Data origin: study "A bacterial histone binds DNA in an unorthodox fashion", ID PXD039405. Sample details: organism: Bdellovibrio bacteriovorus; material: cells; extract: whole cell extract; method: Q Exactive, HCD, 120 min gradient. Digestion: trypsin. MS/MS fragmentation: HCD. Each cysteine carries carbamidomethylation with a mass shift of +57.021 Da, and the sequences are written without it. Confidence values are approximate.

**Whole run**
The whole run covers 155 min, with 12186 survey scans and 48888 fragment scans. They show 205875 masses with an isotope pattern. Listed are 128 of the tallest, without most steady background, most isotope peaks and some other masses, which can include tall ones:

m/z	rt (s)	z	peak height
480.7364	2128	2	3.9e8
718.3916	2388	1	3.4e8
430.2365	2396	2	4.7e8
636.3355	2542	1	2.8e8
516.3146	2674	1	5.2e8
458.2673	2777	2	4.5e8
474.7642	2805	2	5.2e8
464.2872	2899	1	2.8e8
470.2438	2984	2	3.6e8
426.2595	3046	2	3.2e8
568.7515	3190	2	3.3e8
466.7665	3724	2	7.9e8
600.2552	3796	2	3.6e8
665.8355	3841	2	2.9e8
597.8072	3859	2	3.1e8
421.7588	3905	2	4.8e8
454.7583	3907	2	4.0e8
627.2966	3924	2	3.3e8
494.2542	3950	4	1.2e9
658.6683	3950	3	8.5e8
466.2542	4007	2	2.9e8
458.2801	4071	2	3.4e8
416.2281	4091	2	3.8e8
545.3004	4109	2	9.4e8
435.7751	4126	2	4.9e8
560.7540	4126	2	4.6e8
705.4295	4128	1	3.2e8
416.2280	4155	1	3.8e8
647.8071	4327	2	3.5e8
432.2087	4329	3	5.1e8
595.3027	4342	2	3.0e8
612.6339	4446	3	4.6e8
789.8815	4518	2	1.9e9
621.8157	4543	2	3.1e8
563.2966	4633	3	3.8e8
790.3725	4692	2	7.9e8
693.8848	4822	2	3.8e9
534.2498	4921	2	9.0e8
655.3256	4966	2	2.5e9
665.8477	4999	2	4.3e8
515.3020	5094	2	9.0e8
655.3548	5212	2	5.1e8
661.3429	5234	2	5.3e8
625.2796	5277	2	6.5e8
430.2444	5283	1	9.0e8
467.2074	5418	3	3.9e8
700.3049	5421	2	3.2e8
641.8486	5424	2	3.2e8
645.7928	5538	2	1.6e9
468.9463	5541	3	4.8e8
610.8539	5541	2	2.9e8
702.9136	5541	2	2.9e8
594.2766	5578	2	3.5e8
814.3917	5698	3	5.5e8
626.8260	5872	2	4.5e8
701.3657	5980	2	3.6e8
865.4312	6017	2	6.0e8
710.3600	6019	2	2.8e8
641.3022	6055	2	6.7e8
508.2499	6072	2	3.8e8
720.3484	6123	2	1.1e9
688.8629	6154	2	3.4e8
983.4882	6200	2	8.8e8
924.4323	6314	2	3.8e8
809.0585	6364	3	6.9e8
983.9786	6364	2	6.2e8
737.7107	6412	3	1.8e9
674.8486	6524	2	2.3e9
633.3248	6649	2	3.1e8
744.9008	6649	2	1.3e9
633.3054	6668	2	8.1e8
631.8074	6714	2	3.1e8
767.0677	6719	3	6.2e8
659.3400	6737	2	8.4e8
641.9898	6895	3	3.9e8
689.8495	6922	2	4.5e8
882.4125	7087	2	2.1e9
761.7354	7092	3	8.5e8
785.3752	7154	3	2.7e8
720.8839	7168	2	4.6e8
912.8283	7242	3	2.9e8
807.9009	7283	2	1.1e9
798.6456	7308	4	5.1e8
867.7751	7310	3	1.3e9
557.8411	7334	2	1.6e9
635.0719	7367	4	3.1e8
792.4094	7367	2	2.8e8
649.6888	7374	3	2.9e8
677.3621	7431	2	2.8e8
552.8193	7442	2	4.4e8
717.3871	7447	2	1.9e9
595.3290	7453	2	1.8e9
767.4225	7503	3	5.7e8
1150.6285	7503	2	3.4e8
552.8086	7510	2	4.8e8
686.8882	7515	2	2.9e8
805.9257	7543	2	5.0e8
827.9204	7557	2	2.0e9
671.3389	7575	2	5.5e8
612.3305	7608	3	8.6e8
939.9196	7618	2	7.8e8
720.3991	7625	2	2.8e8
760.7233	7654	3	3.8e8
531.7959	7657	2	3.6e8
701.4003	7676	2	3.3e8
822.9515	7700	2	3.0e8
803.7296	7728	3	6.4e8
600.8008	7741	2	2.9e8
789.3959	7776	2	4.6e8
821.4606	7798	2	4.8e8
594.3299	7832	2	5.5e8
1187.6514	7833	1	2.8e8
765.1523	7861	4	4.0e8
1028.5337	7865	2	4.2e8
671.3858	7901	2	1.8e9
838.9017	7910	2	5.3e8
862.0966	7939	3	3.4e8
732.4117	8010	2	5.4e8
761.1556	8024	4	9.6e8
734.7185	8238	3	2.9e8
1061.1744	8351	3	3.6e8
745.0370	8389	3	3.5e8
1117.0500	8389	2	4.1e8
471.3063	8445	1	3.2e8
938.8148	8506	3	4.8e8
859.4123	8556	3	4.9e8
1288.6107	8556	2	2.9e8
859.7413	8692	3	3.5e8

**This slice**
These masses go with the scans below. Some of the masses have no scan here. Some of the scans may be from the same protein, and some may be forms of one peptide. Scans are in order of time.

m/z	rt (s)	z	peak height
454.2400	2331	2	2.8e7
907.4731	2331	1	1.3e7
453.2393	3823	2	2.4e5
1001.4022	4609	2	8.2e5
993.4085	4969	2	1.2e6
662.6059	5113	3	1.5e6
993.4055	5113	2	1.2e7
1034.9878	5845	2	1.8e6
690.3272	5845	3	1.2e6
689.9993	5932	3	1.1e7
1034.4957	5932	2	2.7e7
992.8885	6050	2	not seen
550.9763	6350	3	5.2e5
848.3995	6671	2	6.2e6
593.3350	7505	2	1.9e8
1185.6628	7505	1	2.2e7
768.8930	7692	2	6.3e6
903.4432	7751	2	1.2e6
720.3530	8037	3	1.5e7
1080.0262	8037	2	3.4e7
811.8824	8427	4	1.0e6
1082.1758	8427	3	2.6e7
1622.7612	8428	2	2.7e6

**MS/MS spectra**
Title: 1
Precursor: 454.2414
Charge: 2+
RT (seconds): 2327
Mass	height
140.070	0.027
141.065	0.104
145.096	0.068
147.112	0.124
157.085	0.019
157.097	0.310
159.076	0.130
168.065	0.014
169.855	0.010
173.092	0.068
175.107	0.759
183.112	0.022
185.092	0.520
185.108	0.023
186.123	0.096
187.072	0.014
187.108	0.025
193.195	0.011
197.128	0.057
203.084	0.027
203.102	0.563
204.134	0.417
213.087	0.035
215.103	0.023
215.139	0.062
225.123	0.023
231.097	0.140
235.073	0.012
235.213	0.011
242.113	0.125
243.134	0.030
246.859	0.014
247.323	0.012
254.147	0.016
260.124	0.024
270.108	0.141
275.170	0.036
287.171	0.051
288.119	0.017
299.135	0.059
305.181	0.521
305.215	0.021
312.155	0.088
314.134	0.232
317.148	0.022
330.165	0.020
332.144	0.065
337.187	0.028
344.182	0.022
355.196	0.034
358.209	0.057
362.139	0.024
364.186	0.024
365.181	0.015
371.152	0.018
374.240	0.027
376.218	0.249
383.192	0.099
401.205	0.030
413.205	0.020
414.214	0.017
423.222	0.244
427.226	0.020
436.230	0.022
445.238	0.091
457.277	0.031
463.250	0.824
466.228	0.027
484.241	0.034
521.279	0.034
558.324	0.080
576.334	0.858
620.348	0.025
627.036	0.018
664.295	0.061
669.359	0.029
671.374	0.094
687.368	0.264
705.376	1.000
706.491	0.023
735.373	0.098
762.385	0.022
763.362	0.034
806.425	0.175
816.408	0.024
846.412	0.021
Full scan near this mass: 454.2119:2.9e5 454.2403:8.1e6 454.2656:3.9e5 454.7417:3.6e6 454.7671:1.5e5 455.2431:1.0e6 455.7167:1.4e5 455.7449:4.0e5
Peaks accounted for: 141.065 (int(SA-H2O)), 147.112 (y1), 159.076 (int(SA)), 175.107 (a2), 185.092 (b2-H2O), 186.123 (y2-H2O), 187.108 (y2-NH3), 203.102 (b2), 204.134 (y2), 213.087 (int(TE-H2O)), 215.139 (int(EL-CO)), 225.123 (int(EL-H2O)), 231.097 (int(TE)), 242.113 (int(SAT-H2O)), 243.134 (int(EL)), 260.124 (int(SAT)), 287.171 (y3-H2O), 305.181 (y3), 312.155 (int(ELS-H2O)), 314.134 (b3-H2O), 330.165 (int(ELS)), 332.144 (b3), 344.182 (y7-H2O 2+), 358.209 (y4-H2O), 376.218 (y4), 401.205 (int(ELSA)), 463.250 (y5), 558.324 (y6-H2O), 576.334 (y6), 687.368 (y7-H2O), 705.376 (y7), 806.425 (y8)
Best match: TTELSATGK [near certain]
From: Porin (Bd0425, Q6MQN6)
Looks chimeric with: ATDVM[Oxidation]VAGK (2+, m/z 454.23): 173.092 (b2), 275.170 (y3), 288.119 (b3), 374.240 (y4), 735.373 (y7)

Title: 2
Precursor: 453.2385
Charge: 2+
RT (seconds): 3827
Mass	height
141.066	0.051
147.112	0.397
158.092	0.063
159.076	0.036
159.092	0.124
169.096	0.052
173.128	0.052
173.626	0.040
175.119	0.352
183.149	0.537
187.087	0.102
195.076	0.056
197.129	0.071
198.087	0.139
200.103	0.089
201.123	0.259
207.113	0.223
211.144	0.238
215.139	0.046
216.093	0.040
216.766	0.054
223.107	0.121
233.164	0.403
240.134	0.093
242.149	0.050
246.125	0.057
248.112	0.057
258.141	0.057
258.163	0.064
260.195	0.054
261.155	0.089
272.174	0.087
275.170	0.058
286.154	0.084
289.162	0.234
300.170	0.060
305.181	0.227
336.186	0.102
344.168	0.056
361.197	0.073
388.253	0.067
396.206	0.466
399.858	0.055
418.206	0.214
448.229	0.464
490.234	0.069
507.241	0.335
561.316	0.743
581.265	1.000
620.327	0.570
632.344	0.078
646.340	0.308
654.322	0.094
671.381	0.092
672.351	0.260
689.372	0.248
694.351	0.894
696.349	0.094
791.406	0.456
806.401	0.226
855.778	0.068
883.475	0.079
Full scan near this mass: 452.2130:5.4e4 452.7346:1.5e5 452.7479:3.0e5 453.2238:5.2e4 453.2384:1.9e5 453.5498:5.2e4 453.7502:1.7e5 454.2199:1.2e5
Peaks accounted for: 158.092 (y1-NH3), 159.092 (imm. W), 175.119 (y1), 198.087 (b3-H2O), 336.186 (y5-H2O 2+), 344.168 (y2-NH3), 361.197 (y2), 448.229 (y3), 561.316 (y4), 672.351 (y5-NH3), 689.372 (y5)
Best match: GSAQLSWR picked at isotope +1 [very likely]

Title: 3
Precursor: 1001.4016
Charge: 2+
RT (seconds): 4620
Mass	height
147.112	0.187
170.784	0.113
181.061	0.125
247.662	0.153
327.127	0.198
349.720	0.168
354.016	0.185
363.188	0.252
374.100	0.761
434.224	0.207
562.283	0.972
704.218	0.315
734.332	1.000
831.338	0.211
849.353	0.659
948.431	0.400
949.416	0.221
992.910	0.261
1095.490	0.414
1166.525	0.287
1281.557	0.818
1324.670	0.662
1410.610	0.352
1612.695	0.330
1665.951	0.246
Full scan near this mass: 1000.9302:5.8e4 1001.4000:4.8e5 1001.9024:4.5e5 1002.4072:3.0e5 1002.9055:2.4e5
Peaks accounted for: 147.112 (y1), 363.188 (y3), 374.100 (b3-NH3), 434.224 (y4), 562.283 (y6), 704.218 (b6-NH3), 734.332 (y8), 831.338 (y9-H2O), 849.353 (y9), 948.431 (y10), 1095.490 (y11), 1166.525 (y12), 1281.557 (y13), 1410.610 (y14)
Best match: QDM[Oxidation]SNEDAFVDGDGAATDK [near certain]
From: Porin (Bd0425, Q6MQN6)

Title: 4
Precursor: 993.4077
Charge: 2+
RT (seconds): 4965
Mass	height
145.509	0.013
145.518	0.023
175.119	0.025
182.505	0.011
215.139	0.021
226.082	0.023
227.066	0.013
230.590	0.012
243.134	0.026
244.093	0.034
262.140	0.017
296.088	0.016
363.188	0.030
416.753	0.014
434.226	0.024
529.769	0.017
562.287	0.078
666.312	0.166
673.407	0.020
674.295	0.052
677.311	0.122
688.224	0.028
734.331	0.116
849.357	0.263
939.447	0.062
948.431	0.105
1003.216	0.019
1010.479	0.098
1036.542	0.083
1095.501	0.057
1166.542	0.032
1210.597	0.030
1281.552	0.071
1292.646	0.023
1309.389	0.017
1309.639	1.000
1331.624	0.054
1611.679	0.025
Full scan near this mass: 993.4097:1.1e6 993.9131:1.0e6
Against scan 3, this peptide measures about 15.99 Da lighter. Recurring here: scan 3's y4, y6, y8, y9, y10, y11, y12 and y13.
Peaks accounted for: 226.082 (b2-H2O), 227.066 (b2-NH3), 244.093 (b2), 262.140 (y2), 363.188 (y3), 434.226 (y4), 562.287 (y6), 677.311 (y7), 688.224 (b6-NH3), 734.331 (y8), 849.357 (y9), 948.431 (y10), 1095.501 (y11), 1166.542 (y12), 1281.552 (y13), 1611.679 (y16)
Best match: QDMSNEDAFVDGDGAATDK [near certain]
From: Porin (Bd0425, Q6MQN6)

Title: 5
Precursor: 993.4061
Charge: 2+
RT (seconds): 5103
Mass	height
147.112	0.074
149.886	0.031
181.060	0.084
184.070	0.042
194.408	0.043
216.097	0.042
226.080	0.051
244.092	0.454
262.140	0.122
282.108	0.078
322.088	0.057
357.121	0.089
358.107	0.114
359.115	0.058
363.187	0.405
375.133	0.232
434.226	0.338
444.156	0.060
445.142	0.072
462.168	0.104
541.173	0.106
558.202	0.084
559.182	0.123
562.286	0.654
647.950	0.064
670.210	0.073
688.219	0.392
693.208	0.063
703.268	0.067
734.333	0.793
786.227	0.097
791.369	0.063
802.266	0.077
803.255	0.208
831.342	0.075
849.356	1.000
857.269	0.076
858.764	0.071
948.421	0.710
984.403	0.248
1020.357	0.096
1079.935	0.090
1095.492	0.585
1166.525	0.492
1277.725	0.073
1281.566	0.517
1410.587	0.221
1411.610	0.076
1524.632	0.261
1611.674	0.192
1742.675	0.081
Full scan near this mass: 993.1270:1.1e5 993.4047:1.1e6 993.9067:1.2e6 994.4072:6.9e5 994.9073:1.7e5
The same precursor as scan 4, but 2 min later. The peaks in common include scan 4's y6, y8, y9, y10, y11, y12, y13 and y16.
Peaks accounted for: 147.112 (y1), 216.097 (a2), 226.080 (b2-H2O), 244.092 (b2), 262.140 (y2), 357.121 (b3-H2O), 358.107 (b3-NH3), 363.187 (y3), 375.133 (b3), 434.226 (y4), 444.156 (b4-H2O), 445.142 (b4-NH3), 462.168 (b4), 558.202 (b5-H2O), 559.182 (b5-NH3), 562.286 (y6), 688.219 (b6-NH3), 734.333 (y8), 802.266 (b7-H2O), 803.255 (b7-NH3), 831.342 (y9-H2O), 849.356 (y9), 948.421 (y10), 984.403 (precursor-H2O 2+), 1020.357 (b9-H2O), 1095.492 (y11), 1166.525 (y12), 1281.566 (y13), 1410.587 (y14), 1524.632 (y15), 1611.674 (y16)
Best match: QDMSNEDAFVDGDGAATDK [near certain]
From: Porin (Bd0425, Q6MQN6)

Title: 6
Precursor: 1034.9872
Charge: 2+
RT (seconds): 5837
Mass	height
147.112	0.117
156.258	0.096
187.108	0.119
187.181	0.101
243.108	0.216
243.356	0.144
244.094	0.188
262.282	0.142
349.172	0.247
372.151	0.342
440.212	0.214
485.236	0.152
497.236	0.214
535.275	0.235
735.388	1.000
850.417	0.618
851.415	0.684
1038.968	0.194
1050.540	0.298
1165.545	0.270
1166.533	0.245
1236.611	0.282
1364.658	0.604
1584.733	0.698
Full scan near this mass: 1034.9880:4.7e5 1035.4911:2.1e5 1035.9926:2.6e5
Peaks accounted for: 147.112 (y1), 187.108 (int(SV)), 243.108 (b3), 244.094 (int(NE)), 349.172 (y3), 372.151 (b4), 485.236 (b5), 535.275 (y5), 735.388 (y7), 850.417 (y8), 1050.540 (y10), 1165.545 (y11), 1236.611 (y12), 1364.658 (y14), 1584.733 (y16)
Best match: GANEIGYGAADTVN[Deamidated]SISVSDK [near certain]
From: Porin (Bd0425, Q6MQN6)

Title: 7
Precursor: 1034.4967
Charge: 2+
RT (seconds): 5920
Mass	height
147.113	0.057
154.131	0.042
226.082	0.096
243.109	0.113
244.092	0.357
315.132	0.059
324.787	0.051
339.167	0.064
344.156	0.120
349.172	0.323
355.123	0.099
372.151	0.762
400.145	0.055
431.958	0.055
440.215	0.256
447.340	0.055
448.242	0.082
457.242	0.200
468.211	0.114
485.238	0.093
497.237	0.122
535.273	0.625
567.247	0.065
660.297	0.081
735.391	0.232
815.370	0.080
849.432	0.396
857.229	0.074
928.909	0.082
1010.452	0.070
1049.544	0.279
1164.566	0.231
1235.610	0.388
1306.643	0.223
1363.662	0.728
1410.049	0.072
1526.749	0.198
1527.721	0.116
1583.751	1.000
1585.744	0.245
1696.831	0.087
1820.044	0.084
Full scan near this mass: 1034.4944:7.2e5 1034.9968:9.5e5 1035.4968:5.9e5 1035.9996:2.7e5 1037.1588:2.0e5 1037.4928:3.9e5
Compared with scan 6, the neutral mass is about 0.98 Da lighter. Recurring here: that scan's b3, b4, b5, y1, y3, y5 and y7. Shifted by that mass: that scan's y8 to 849.432, y10 to 1049.544, y11 to 1164.566, y12 to 1235.610, y14 to 1363.662.
Peaks accounted for: 147.113 (y1), 226.082 (b3-NH3), 243.109 (b3), 244.092 (int(NE)), 315.132 (int(ANE)), 344.156 (a4), 349.172 (y3), 355.123 (b4-NH3), 372.151 (b4), 448.242 (y4), 457.242 (a5), 468.211 (b5-NH3), 485.238 (b5), 535.273 (y5), 735.391 (y7), 815.370 (b9-H2O), 849.432 (y8), 1049.544 (y10), 1164.566 (y11), 1235.610 (y12), 1306.643 (y13), 1363.662 (y14), 1526.749 (y15), 1583.751 (y16), 1696.831 (y17)
Best match: GANEIGYGAADTVNSISVSDK [near certain]
From: Porin (Bd0425, Q6MQN6)

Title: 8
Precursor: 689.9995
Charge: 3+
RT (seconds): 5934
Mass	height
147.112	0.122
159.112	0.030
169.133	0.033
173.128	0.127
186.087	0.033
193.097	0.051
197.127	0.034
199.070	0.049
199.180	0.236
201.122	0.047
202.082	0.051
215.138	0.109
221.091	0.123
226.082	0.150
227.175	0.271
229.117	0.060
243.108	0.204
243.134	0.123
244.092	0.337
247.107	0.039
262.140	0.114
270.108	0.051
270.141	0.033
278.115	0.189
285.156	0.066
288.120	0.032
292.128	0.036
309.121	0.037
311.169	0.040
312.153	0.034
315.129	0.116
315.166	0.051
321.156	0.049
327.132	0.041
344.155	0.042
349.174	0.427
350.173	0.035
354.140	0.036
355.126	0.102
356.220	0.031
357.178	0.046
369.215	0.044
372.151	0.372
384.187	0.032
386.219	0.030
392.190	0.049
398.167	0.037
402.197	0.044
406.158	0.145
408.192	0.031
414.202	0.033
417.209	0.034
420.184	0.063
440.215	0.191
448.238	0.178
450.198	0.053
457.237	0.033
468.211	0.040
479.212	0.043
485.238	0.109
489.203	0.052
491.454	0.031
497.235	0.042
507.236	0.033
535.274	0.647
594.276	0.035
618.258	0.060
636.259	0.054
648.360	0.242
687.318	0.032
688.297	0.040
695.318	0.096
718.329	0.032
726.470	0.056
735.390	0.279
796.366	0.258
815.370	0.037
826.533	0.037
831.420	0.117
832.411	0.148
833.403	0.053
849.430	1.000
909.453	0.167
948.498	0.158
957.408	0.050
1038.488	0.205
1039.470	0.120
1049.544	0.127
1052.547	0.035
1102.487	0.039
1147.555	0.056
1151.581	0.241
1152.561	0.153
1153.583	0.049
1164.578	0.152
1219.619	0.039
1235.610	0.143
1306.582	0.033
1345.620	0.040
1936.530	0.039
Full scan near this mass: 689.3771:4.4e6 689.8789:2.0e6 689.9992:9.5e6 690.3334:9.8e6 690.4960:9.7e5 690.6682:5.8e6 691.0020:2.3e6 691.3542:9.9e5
The same neutral mass as scan 7, in a different charge state and at about the same time. Recurring here: scan 7's y3, y4, y5, y7, y8, y10, y11 and y12.
Peaks accounted for: 147.112 (y1), 173.128 (int(TV-CO)), 186.087 (int(AN)), 193.097 (int(GY-CO)), 201.122 (int(TV)), 202.082 (int(NS)), 215.138 (int(EI-CO)), 221.091 (int(GY)), 226.082 (b3-NH3), 243.108 (b3), 243.134 (int(EI)), 244.092 (int(NE)), 262.140 (y2), 270.108 (int(ADT-H2O)), 278.115 (int(GYG)), 288.120 (int(ADT)), 292.128 (int(YGA)), 315.129 (int(ANE)), 315.166 (int(TVN)), 344.155 (a4), 349.174 (y3), 354.140 (b4-H2O), 355.126 (b4-NH3), 357.178 (int(NEI)), 372.151 (b4), 402.197 (int(TVNS)), 448.238 (y4), 457.237 (a5), 468.211 (b5-NH3), 485.238 (b5), 535.274 (y5), 648.360 (y6), 687.318 (b7-H2O), 688.297 (b7-NH3), 735.390 (y7), 815.370 (b9-H2O), 831.420 (y8-H2O), 832.411 (y8-NH3), 849.430 (y8), 948.498 (y9), 1049.544 (y10), 1102.487 (b12-H2O), 1147.555 (y11-NH3), 1164.578 (y11), 1235.610 (y12)
Best match: GANEIGYGAADTVNSISVSDK [near certain]
From: Porin (Bd0425, Q6MQN6)

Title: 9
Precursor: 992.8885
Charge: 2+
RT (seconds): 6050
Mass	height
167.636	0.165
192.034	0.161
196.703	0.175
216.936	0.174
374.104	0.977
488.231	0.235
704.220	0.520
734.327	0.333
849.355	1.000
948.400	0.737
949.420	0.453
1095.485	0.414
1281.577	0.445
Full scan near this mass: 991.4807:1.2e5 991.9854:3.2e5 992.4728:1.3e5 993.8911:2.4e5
Relative to scan 3, the neutral mass is about 17.03 Da lighter. Recurring here: that scan's y8, y9, y11 and y13.
Peaks accounted for: 374.104 (b3), 488.231 (y5-NH3), 704.220 (b6), 734.327 (y8), 849.355 (y9), 1095.485 (y11), 1281.577 (y13)
Best match: [Gln->pyro-Glu]-QDM[Oxidation]SNEDAFVDGDGAATDK [very likely]
From: Porin (Bd0425, Q6MQN6)

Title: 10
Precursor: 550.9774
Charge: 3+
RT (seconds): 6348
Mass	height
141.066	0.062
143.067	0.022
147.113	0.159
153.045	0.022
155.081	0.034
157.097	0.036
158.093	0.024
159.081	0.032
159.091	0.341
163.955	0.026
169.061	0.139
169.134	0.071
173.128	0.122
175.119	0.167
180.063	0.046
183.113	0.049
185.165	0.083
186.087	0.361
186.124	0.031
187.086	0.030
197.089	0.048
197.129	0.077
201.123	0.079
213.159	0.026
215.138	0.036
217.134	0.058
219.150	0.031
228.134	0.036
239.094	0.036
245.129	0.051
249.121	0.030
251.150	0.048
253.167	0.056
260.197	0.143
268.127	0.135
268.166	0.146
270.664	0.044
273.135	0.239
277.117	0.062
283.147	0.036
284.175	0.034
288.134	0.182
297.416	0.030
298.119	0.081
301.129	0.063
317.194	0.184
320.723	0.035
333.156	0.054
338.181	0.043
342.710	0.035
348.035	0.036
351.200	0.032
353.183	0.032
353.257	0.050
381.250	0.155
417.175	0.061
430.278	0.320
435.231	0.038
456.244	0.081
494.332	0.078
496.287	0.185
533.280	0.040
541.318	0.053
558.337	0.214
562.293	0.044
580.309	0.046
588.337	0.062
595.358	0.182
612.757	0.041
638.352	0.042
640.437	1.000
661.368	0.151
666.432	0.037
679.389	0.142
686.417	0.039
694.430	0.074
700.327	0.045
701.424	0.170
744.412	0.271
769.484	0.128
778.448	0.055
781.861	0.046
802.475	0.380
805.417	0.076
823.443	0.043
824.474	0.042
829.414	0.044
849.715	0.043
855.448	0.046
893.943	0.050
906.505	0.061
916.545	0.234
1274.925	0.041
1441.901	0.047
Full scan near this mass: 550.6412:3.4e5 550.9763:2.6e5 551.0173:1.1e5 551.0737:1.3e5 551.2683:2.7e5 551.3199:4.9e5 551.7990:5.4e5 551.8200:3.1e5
Peaks accounted for: -
Best match: none found

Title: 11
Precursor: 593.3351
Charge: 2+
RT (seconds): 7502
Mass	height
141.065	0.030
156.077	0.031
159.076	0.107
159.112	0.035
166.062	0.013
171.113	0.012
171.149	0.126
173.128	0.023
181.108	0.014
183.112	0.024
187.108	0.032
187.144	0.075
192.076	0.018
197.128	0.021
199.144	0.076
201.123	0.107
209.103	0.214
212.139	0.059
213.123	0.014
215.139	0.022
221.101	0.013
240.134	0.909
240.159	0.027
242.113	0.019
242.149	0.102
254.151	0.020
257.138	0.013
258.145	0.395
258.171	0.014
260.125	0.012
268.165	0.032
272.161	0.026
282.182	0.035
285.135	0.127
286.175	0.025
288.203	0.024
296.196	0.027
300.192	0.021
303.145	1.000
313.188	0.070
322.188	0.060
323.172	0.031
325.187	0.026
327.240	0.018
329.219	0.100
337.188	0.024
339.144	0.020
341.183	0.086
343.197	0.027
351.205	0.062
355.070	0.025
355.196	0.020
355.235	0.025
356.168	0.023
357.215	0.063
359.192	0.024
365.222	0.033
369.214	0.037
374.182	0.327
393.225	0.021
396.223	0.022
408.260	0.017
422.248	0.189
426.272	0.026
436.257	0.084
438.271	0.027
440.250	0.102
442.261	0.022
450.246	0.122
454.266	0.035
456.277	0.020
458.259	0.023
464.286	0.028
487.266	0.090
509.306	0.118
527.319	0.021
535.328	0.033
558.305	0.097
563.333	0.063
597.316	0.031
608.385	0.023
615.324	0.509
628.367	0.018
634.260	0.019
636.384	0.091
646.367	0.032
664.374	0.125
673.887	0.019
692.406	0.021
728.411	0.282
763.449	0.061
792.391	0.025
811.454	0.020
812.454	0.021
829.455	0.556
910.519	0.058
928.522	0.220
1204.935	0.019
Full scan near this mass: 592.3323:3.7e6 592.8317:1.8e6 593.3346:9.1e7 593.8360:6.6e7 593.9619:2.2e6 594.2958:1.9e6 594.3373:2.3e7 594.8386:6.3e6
Peaks accounted for: 141.065 (b2-H2O), 159.076 (b2), 159.112 (int(SV-CO)), 171.113 (int(LG)), 171.149 (int(VV-CO)), 173.128 (int(VT-CO)), 181.108 (int(AH-CO)), 183.112 (int(VT-H2O)), 187.108 (int(SV)), 187.144 (int(TL-CO)), 197.128 (int(TL-H2O)), 199.144 (int(VV)), 201.123 (int(VT)), 209.103 (int(AH)), 215.139 (int(TL)), 240.134 (b3-H2O), 242.149 (int(LGA)), 254.151 (int(TLG-H2O)), 258.145 (b3), 268.165 (int(SVV-H2O)), 272.161 (int(TLG)), 282.182 (int(VVT-H2O)), 285.135 (y2-H2O), 286.175 (int(SVV)), 300.192 (int(VVT)), 303.145 (y2), 313.188 (int(GALA)), 322.188 (int(LAH)), 329.219 (a4), 343.197 (int(TLGA)), 355.235 (int(LGAL)), 357.215 (b4), 374.182 (y3), 393.225 (int(ALAH)), 440.250 (b5-H2O), 458.259 (b5), 487.266 (y4), 558.305 (y5), 615.324 (y6), 628.367 (b7), 728.411 (y7), 829.455 (y8), 910.519 (y9-H2O), 928.522 (y9)
Best match: ASVVTLGALAHF [near certain]
From: Porin (Bd0425, Q6MQN6)

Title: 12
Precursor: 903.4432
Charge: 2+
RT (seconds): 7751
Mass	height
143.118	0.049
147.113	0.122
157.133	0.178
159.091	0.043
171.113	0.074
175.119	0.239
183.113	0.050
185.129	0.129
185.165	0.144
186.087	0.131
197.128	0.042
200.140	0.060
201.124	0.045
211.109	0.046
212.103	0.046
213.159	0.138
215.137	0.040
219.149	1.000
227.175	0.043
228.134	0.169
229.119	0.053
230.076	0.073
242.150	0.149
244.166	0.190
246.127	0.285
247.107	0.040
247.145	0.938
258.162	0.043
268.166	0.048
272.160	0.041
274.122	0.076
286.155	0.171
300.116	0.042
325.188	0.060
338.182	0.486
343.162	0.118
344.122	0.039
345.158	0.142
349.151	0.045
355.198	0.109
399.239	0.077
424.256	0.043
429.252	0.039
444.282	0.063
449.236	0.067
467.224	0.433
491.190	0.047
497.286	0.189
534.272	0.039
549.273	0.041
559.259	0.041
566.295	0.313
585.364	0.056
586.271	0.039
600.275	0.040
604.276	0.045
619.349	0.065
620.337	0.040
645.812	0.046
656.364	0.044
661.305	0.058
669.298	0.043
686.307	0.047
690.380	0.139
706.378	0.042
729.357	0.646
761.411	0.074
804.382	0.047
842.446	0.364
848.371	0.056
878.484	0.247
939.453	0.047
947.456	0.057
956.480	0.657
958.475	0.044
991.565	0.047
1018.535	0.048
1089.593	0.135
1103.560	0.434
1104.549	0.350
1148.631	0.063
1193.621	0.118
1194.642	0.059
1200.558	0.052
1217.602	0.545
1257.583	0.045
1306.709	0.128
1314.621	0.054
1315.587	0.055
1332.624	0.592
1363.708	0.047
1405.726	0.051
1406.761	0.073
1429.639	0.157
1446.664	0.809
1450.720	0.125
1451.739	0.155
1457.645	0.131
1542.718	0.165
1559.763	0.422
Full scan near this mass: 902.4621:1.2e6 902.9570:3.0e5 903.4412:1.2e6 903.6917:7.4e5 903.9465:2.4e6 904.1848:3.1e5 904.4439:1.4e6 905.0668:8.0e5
Peaks accounted for: 175.119 (y1), 185.165 (int(VL-CO)), 200.140 (int(LN-CO)), 201.124 (int(VE-CO)), 211.109 (int(VE-H2O)), 213.159 (int(VL)), 219.149 (a2), 228.134 (int(LN)), 229.119 (int(VE)), 230.076 (int(ND)), 247.145 (b2), 338.182 (y2), 343.162 (int(LND)), 344.122 (int(NDN)), 467.224 (y3), 491.190 (int(NDNF)), 549.273 (y4-NH3), 566.295 (y4), 686.307 (b6-NH3), 729.357 (y5), 842.446 (y6), 939.453 (y7-NH3), 956.480 (y7), 1103.560 (y8), 1200.558 (y9-NH3), 1217.602 (y9), 1314.621 (y10-H2O), 1315.587 (y10-NH3), 1332.624 (y10), 1429.639 (y11-NH3), 1446.664 (y11), 1450.720 (b12-H2O), 1542.718 (y12-NH3), 1559.763 (y12)
Best match: FVLNDNFNLYVEYR [near certain]
From: Porin (Bd0425, Q6MQN6)

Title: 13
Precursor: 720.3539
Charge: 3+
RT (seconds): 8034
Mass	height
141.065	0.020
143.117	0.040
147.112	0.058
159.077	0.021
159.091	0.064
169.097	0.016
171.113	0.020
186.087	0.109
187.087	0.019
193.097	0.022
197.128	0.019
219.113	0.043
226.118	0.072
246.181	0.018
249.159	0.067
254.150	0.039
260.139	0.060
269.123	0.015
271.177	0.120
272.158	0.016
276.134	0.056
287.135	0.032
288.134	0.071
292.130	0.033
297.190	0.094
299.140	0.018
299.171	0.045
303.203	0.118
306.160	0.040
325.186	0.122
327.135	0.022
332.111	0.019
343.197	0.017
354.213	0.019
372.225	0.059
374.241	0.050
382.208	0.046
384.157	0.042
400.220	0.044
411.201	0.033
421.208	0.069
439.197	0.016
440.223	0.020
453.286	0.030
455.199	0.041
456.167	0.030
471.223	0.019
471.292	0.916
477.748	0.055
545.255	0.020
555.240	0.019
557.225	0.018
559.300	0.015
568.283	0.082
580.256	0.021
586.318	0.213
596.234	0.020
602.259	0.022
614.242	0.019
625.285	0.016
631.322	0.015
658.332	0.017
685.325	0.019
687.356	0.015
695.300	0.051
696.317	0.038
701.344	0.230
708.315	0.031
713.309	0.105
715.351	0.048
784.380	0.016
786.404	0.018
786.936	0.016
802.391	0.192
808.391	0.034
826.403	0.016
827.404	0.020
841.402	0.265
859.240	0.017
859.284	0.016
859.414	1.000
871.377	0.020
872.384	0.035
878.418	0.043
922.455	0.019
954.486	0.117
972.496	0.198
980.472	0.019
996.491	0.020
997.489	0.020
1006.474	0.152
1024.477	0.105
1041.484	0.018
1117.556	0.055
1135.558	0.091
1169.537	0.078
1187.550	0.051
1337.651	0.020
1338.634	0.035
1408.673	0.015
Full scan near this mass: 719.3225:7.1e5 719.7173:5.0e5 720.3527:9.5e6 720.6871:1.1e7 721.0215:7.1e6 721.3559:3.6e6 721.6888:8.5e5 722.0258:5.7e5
Peaks accounted for: 141.065 (int(GT-H2O)), 143.117 (int(GL-CO)), 147.112 (y1), 159.077 (int(GT)), 159.091 (imm. W), 169.097 (int(PA)), 171.113 (int(GL)), 186.087 (b3), 219.113 (int(FA)), 226.118 (int(PAG)), 246.181 (y2), 254.150 (int(GLT-H2O)), 260.139 (int(TW-CO)), 271.177 (a4), 272.158 (int(GLT)), 276.134 (int(FAG)), 288.134 (int(TW)), 292.130 (int(AGY)), 299.140 (int(YY-CO)), 299.171 (b4), 303.203 (y3), 325.186 (int(PAGV)), 327.135 (int(YY)), 343.197 (int(AGLT)), 372.225 (a5), 374.241 (y4), 382.208 (b5-H2O), 384.157 (int(GYY)), 400.220 (b5), 421.208 (y9-H2O 2+), 439.197 (int(FAGY)), 471.292 (y5), 477.748 (y10-H2O 2+), 568.283 (y11 2+), 586.318 (y6), 701.344 (y7), 715.351 (b7-H2O), 784.380 (y8-H2O), 802.391 (y8), 841.402 (y9-H2O), 859.414 (y9), 954.486 (y10-H2O), 972.496 (y10), 996.491 (a10), 997.489 (a10 M+1), 1006.474 (b10-H2O), 1024.477 (b10), 1117.556 (y11-H2O), 1135.558 (y11), 1169.537 (b11-H2O), 1187.550 (b11), 1408.673 (y14-H2O)
Best match: GAGLTWFAGYYLGTDDPAGVK [near certain]
From: Porin (Bd0425, Q6MQN6)

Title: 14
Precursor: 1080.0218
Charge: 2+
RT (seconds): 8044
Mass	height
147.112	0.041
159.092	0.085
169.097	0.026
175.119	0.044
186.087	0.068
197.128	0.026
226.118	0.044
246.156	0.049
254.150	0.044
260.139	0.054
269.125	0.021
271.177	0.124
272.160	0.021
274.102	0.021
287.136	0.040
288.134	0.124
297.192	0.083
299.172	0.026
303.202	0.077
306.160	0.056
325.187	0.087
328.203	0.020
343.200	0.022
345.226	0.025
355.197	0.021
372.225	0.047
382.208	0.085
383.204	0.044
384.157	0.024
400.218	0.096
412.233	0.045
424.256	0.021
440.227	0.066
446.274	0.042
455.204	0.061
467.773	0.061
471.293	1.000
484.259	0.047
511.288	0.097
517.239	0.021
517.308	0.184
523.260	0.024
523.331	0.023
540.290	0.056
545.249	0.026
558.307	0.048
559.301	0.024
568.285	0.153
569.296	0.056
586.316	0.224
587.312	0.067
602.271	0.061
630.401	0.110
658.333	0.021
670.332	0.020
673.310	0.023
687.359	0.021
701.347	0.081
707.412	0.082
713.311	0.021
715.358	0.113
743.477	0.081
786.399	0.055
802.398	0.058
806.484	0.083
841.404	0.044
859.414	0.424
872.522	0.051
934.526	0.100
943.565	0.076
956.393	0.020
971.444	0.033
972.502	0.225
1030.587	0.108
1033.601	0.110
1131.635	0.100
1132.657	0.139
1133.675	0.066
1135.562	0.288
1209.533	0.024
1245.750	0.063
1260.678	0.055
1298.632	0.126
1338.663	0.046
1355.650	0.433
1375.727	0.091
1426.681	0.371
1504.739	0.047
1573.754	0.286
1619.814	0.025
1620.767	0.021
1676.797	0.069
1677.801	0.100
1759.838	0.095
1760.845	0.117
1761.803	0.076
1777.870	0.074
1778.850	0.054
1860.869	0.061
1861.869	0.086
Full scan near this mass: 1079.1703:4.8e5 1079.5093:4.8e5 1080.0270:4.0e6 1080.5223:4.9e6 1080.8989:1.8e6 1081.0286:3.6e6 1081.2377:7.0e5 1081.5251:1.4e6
Same neutral mass as scan 13, in a different charge state and at about the same time. Recurring here: scan 13's y5, y6, y7, y8, y9, y10, y11 and y11 2+.
Peaks accounted for: 147.112 (y1), 159.092 (imm. W), 169.097 (int(PA)), 186.087 (b3), 226.118 (int(PAG)), 254.150 (int(GLT-H2O)), 260.139 (int(TW-CO)), 271.177 (a4), 272.160 (int(GLT)), 274.102 (int(GTD)), 288.134 (int(TW)), 299.172 (b4), 303.202 (y3), 325.187 (int(PAGV)), 343.200 (int(AGLT)), 372.225 (a5), 382.208 (b5-H2O), 384.157 (int(GYY)), 400.218 (b5), 471.293 (y5), 568.285 (y11 2+), 569.296 (y6-NH3), 586.316 (y6), 701.347 (y7), 715.358 (b7-H2O), 786.399 (b8-H2O), 802.398 (y8), 841.404 (y9-H2O), 859.414 (y9), 972.502 (y10), 1135.562 (y11), 1298.632 (y12), 1355.650 (y13), 1426.681 (y14), 1759.838 (y16), 1760.845 (y16 M+1), 1860.869 (y17), 1861.869 (y17 M+1)
Best match: GAGLTWFAGYYLGTDDPAGVK [near certain]
From: Porin (Bd0425, Q6MQN6)

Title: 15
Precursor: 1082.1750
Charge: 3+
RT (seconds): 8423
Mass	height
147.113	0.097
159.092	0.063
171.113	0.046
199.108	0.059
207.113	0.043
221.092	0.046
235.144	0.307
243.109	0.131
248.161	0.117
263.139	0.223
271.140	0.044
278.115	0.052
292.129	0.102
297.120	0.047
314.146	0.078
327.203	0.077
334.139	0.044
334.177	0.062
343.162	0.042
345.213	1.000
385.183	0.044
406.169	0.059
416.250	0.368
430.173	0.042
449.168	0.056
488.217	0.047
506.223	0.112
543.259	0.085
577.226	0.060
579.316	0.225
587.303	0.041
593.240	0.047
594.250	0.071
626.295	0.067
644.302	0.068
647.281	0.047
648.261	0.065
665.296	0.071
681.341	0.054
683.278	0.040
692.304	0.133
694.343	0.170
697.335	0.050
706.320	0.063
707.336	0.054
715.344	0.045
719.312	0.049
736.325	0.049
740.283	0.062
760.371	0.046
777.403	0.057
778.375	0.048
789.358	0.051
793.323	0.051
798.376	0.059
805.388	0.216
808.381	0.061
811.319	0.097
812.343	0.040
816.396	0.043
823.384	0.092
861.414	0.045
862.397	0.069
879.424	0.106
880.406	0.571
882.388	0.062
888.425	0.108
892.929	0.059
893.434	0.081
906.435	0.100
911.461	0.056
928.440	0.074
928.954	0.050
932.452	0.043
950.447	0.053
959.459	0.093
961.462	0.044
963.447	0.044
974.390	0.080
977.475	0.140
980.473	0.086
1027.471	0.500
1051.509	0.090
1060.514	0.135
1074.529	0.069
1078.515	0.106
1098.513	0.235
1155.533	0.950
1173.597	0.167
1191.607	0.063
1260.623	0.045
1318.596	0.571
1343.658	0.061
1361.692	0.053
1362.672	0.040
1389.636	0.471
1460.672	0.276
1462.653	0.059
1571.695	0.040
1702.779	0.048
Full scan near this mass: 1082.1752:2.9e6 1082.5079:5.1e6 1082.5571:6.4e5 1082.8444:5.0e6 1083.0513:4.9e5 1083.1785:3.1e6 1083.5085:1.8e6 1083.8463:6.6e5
Peaks accounted for: 147.113 (y1), 159.092 (imm. W), 171.113 (int(VA)), 199.108 (int(PT)), 221.092 (int(YG)), 235.144 (a2), 243.109 (int(NQ)), 248.161 (y2), 263.139 (b2), 271.140 (int(QAA)), 278.115 (int(YN)), 292.129 (int(AYG)), 314.146 (int(NQA)), 327.203 (y3-H2O), 334.139 (int(FGE)), 334.177 (b3), 343.162 (int(VAGD)), 345.213 (y3), 385.183 (int(NQAA)), 416.250 (y4), 430.173 (int(AGDW)), 449.168 (int(FGED)), 488.217 (b5-H2O), 506.223 (b5), 579.316 (y5), 692.304 (b6), 694.343 (y6), 805.388 (b7), 823.384 (y7), 862.397 (y8-H2O), 880.406 (y8), 888.425 (b8-H2O), 906.435 (b8), 959.459 (b9-H2O), 977.475 (b9), 1027.471 (y9), 1060.514 (b10-H2O), 1078.515 (b10), 1098.513 (y10), 1155.533 (y11), 1173.597 (b11-H2O), 1191.607 (b11), 1260.623 (b12-H2O), 1318.596 (y12), 1389.636 (y13), 1460.672 (y14), 1571.695 (y15-NH3), 1702.779 (y16)
Best match: YVAGDWLTATLSTYNQAAYGAFGEDYAPTK [near certain]
From: Porin (Bd0425, Q6MQN6)

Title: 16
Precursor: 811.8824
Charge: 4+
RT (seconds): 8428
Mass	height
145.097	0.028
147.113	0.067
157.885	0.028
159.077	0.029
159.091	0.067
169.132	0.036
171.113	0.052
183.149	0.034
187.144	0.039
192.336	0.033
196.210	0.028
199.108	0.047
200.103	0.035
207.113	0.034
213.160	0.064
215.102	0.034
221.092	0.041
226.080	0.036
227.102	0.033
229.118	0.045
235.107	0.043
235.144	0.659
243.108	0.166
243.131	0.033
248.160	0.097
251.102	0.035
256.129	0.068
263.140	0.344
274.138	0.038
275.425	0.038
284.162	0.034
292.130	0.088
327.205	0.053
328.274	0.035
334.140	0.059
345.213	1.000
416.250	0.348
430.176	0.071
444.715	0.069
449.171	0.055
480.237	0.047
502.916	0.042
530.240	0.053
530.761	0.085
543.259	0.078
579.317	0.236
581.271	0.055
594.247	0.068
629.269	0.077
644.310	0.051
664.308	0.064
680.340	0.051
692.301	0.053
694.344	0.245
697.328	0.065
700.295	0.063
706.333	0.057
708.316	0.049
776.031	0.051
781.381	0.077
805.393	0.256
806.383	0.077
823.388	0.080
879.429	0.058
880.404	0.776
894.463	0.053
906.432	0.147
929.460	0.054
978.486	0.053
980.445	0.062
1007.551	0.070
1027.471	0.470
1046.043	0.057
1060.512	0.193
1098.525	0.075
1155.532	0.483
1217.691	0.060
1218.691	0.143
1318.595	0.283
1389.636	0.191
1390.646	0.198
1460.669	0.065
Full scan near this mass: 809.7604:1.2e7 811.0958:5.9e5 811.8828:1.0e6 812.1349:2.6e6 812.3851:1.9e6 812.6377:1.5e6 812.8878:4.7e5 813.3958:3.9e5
The same neutral mass as scan 15, in a different charge state and at about the same time. The peaks in common include scan 15's y7, y8, y9, y10, y11, y12, y13 and y14.
Peaks accounted for: 147.113 (y1), 159.091 (imm. W), 171.113 (int(VA)), 199.108 (int(PT)), 200.103 (int(QA)), 207.113 (int(AY-CO)), 221.092 (int(YG)), 235.107 (int(AY)), 235.144 (a2), 243.108 (int(NQ)), 248.160 (y2), 256.129 (int(TAT-H2O)), 263.140 (b2), 274.138 (int(TAT)), 292.130 (int(AYG)), 327.205 (y3-H2O), 334.140 (int(FGE)), 345.213 (y3), 416.250 (y4), 430.176 (int(AGDW)), 579.317 (y5), 664.308 (a6), 692.301 (b6), 694.344 (y6), 805.393 (b7), 823.388 (y7), 880.404 (y8), 906.432 (b8), 1027.471 (y9), 1060.512 (b10-H2O), 1098.525 (y10), 1155.532 (y11), 1318.595 (y12), 1389.636 (y13), 1390.646 (y13 M+1), 1460.669 (y14)
Best match: YVAGDWLTATLSTYNQAAYGAFGEDYAPTK [near certain]
From: Porin (Bd0425, Q6MQN6)

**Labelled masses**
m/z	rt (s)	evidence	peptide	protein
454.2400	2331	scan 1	TTELSATGK	Porin (Q6MQN6)
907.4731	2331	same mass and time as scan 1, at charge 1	TTELSATGK	Porin (Q6MQN6)
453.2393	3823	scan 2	GSAQLSWR picked at isotope +1	-
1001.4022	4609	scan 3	QDM[Oxidation]SNEDAFVDGDGAATDK	Porin (Q6MQN6)
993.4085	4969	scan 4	QDMSNEDAFVDGDGAATDK	Porin (Q6MQN6)
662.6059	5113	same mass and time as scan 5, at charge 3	QDMSNEDAFVDGDGAATDK	Porin (Q6MQN6)
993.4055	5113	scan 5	QDMSNEDAFVDGDGAATDK	Porin (Q6MQN6)
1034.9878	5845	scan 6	GANEIGYGAADTVN[Deamidated]SISVSDK	Porin (Q6MQN6)
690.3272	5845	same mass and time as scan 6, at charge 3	GANEIGYGAADTVN[Deamidated]SISVSDK	Porin (Q6MQN6)
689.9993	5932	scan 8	GANEIGYGAADTVNSISVSDK	Porin (Q6MQN6)
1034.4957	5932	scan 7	GANEIGYGAADTVNSISVSDK	Porin (Q6MQN6)
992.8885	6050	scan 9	[Gln->pyro-Glu]-QDM[Oxidation]SNEDAFVDGDGAATDK	Porin (Q6MQN6)
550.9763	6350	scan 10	unlabelled	-
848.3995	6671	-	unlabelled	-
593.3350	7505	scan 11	ASVVTLGALAHF	Porin (Q6MQN6)
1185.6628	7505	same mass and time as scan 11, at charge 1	ASVVTLGALAHF	Porin (Q6MQN6)
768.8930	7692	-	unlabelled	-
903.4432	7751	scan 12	FVLNDNFNLYVEYR	Porin (Q6MQN6)
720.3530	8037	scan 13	GAGLTWFAGYYLGTDDPAGVK	Porin (Q6MQN6)
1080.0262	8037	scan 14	GAGLTWFAGYYLGTDDPAGVK	Porin (Q6MQN6)
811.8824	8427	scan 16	YVAGDWLTATLSTYNQAAYGAFGEDYAPTK	Porin (Q6MQN6)
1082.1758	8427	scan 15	YVAGDWLTATLSTYNQAAYGAFGEDYAPTK	Porin (Q6MQN6)
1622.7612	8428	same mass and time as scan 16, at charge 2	YVAGDWLTATLSTYNQAAYGAFGEDYAPTK	Porin (Q6MQN6)

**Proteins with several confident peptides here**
- Scans 1, 3, 4, 5, 6, 7, 8, 9, 11, 12, 13, 14, 15 and 16: 7 peptides of Porin (Bd0425, Q6MQN6). These scans cover residues 159-218 and 282-347 of its 347 residues.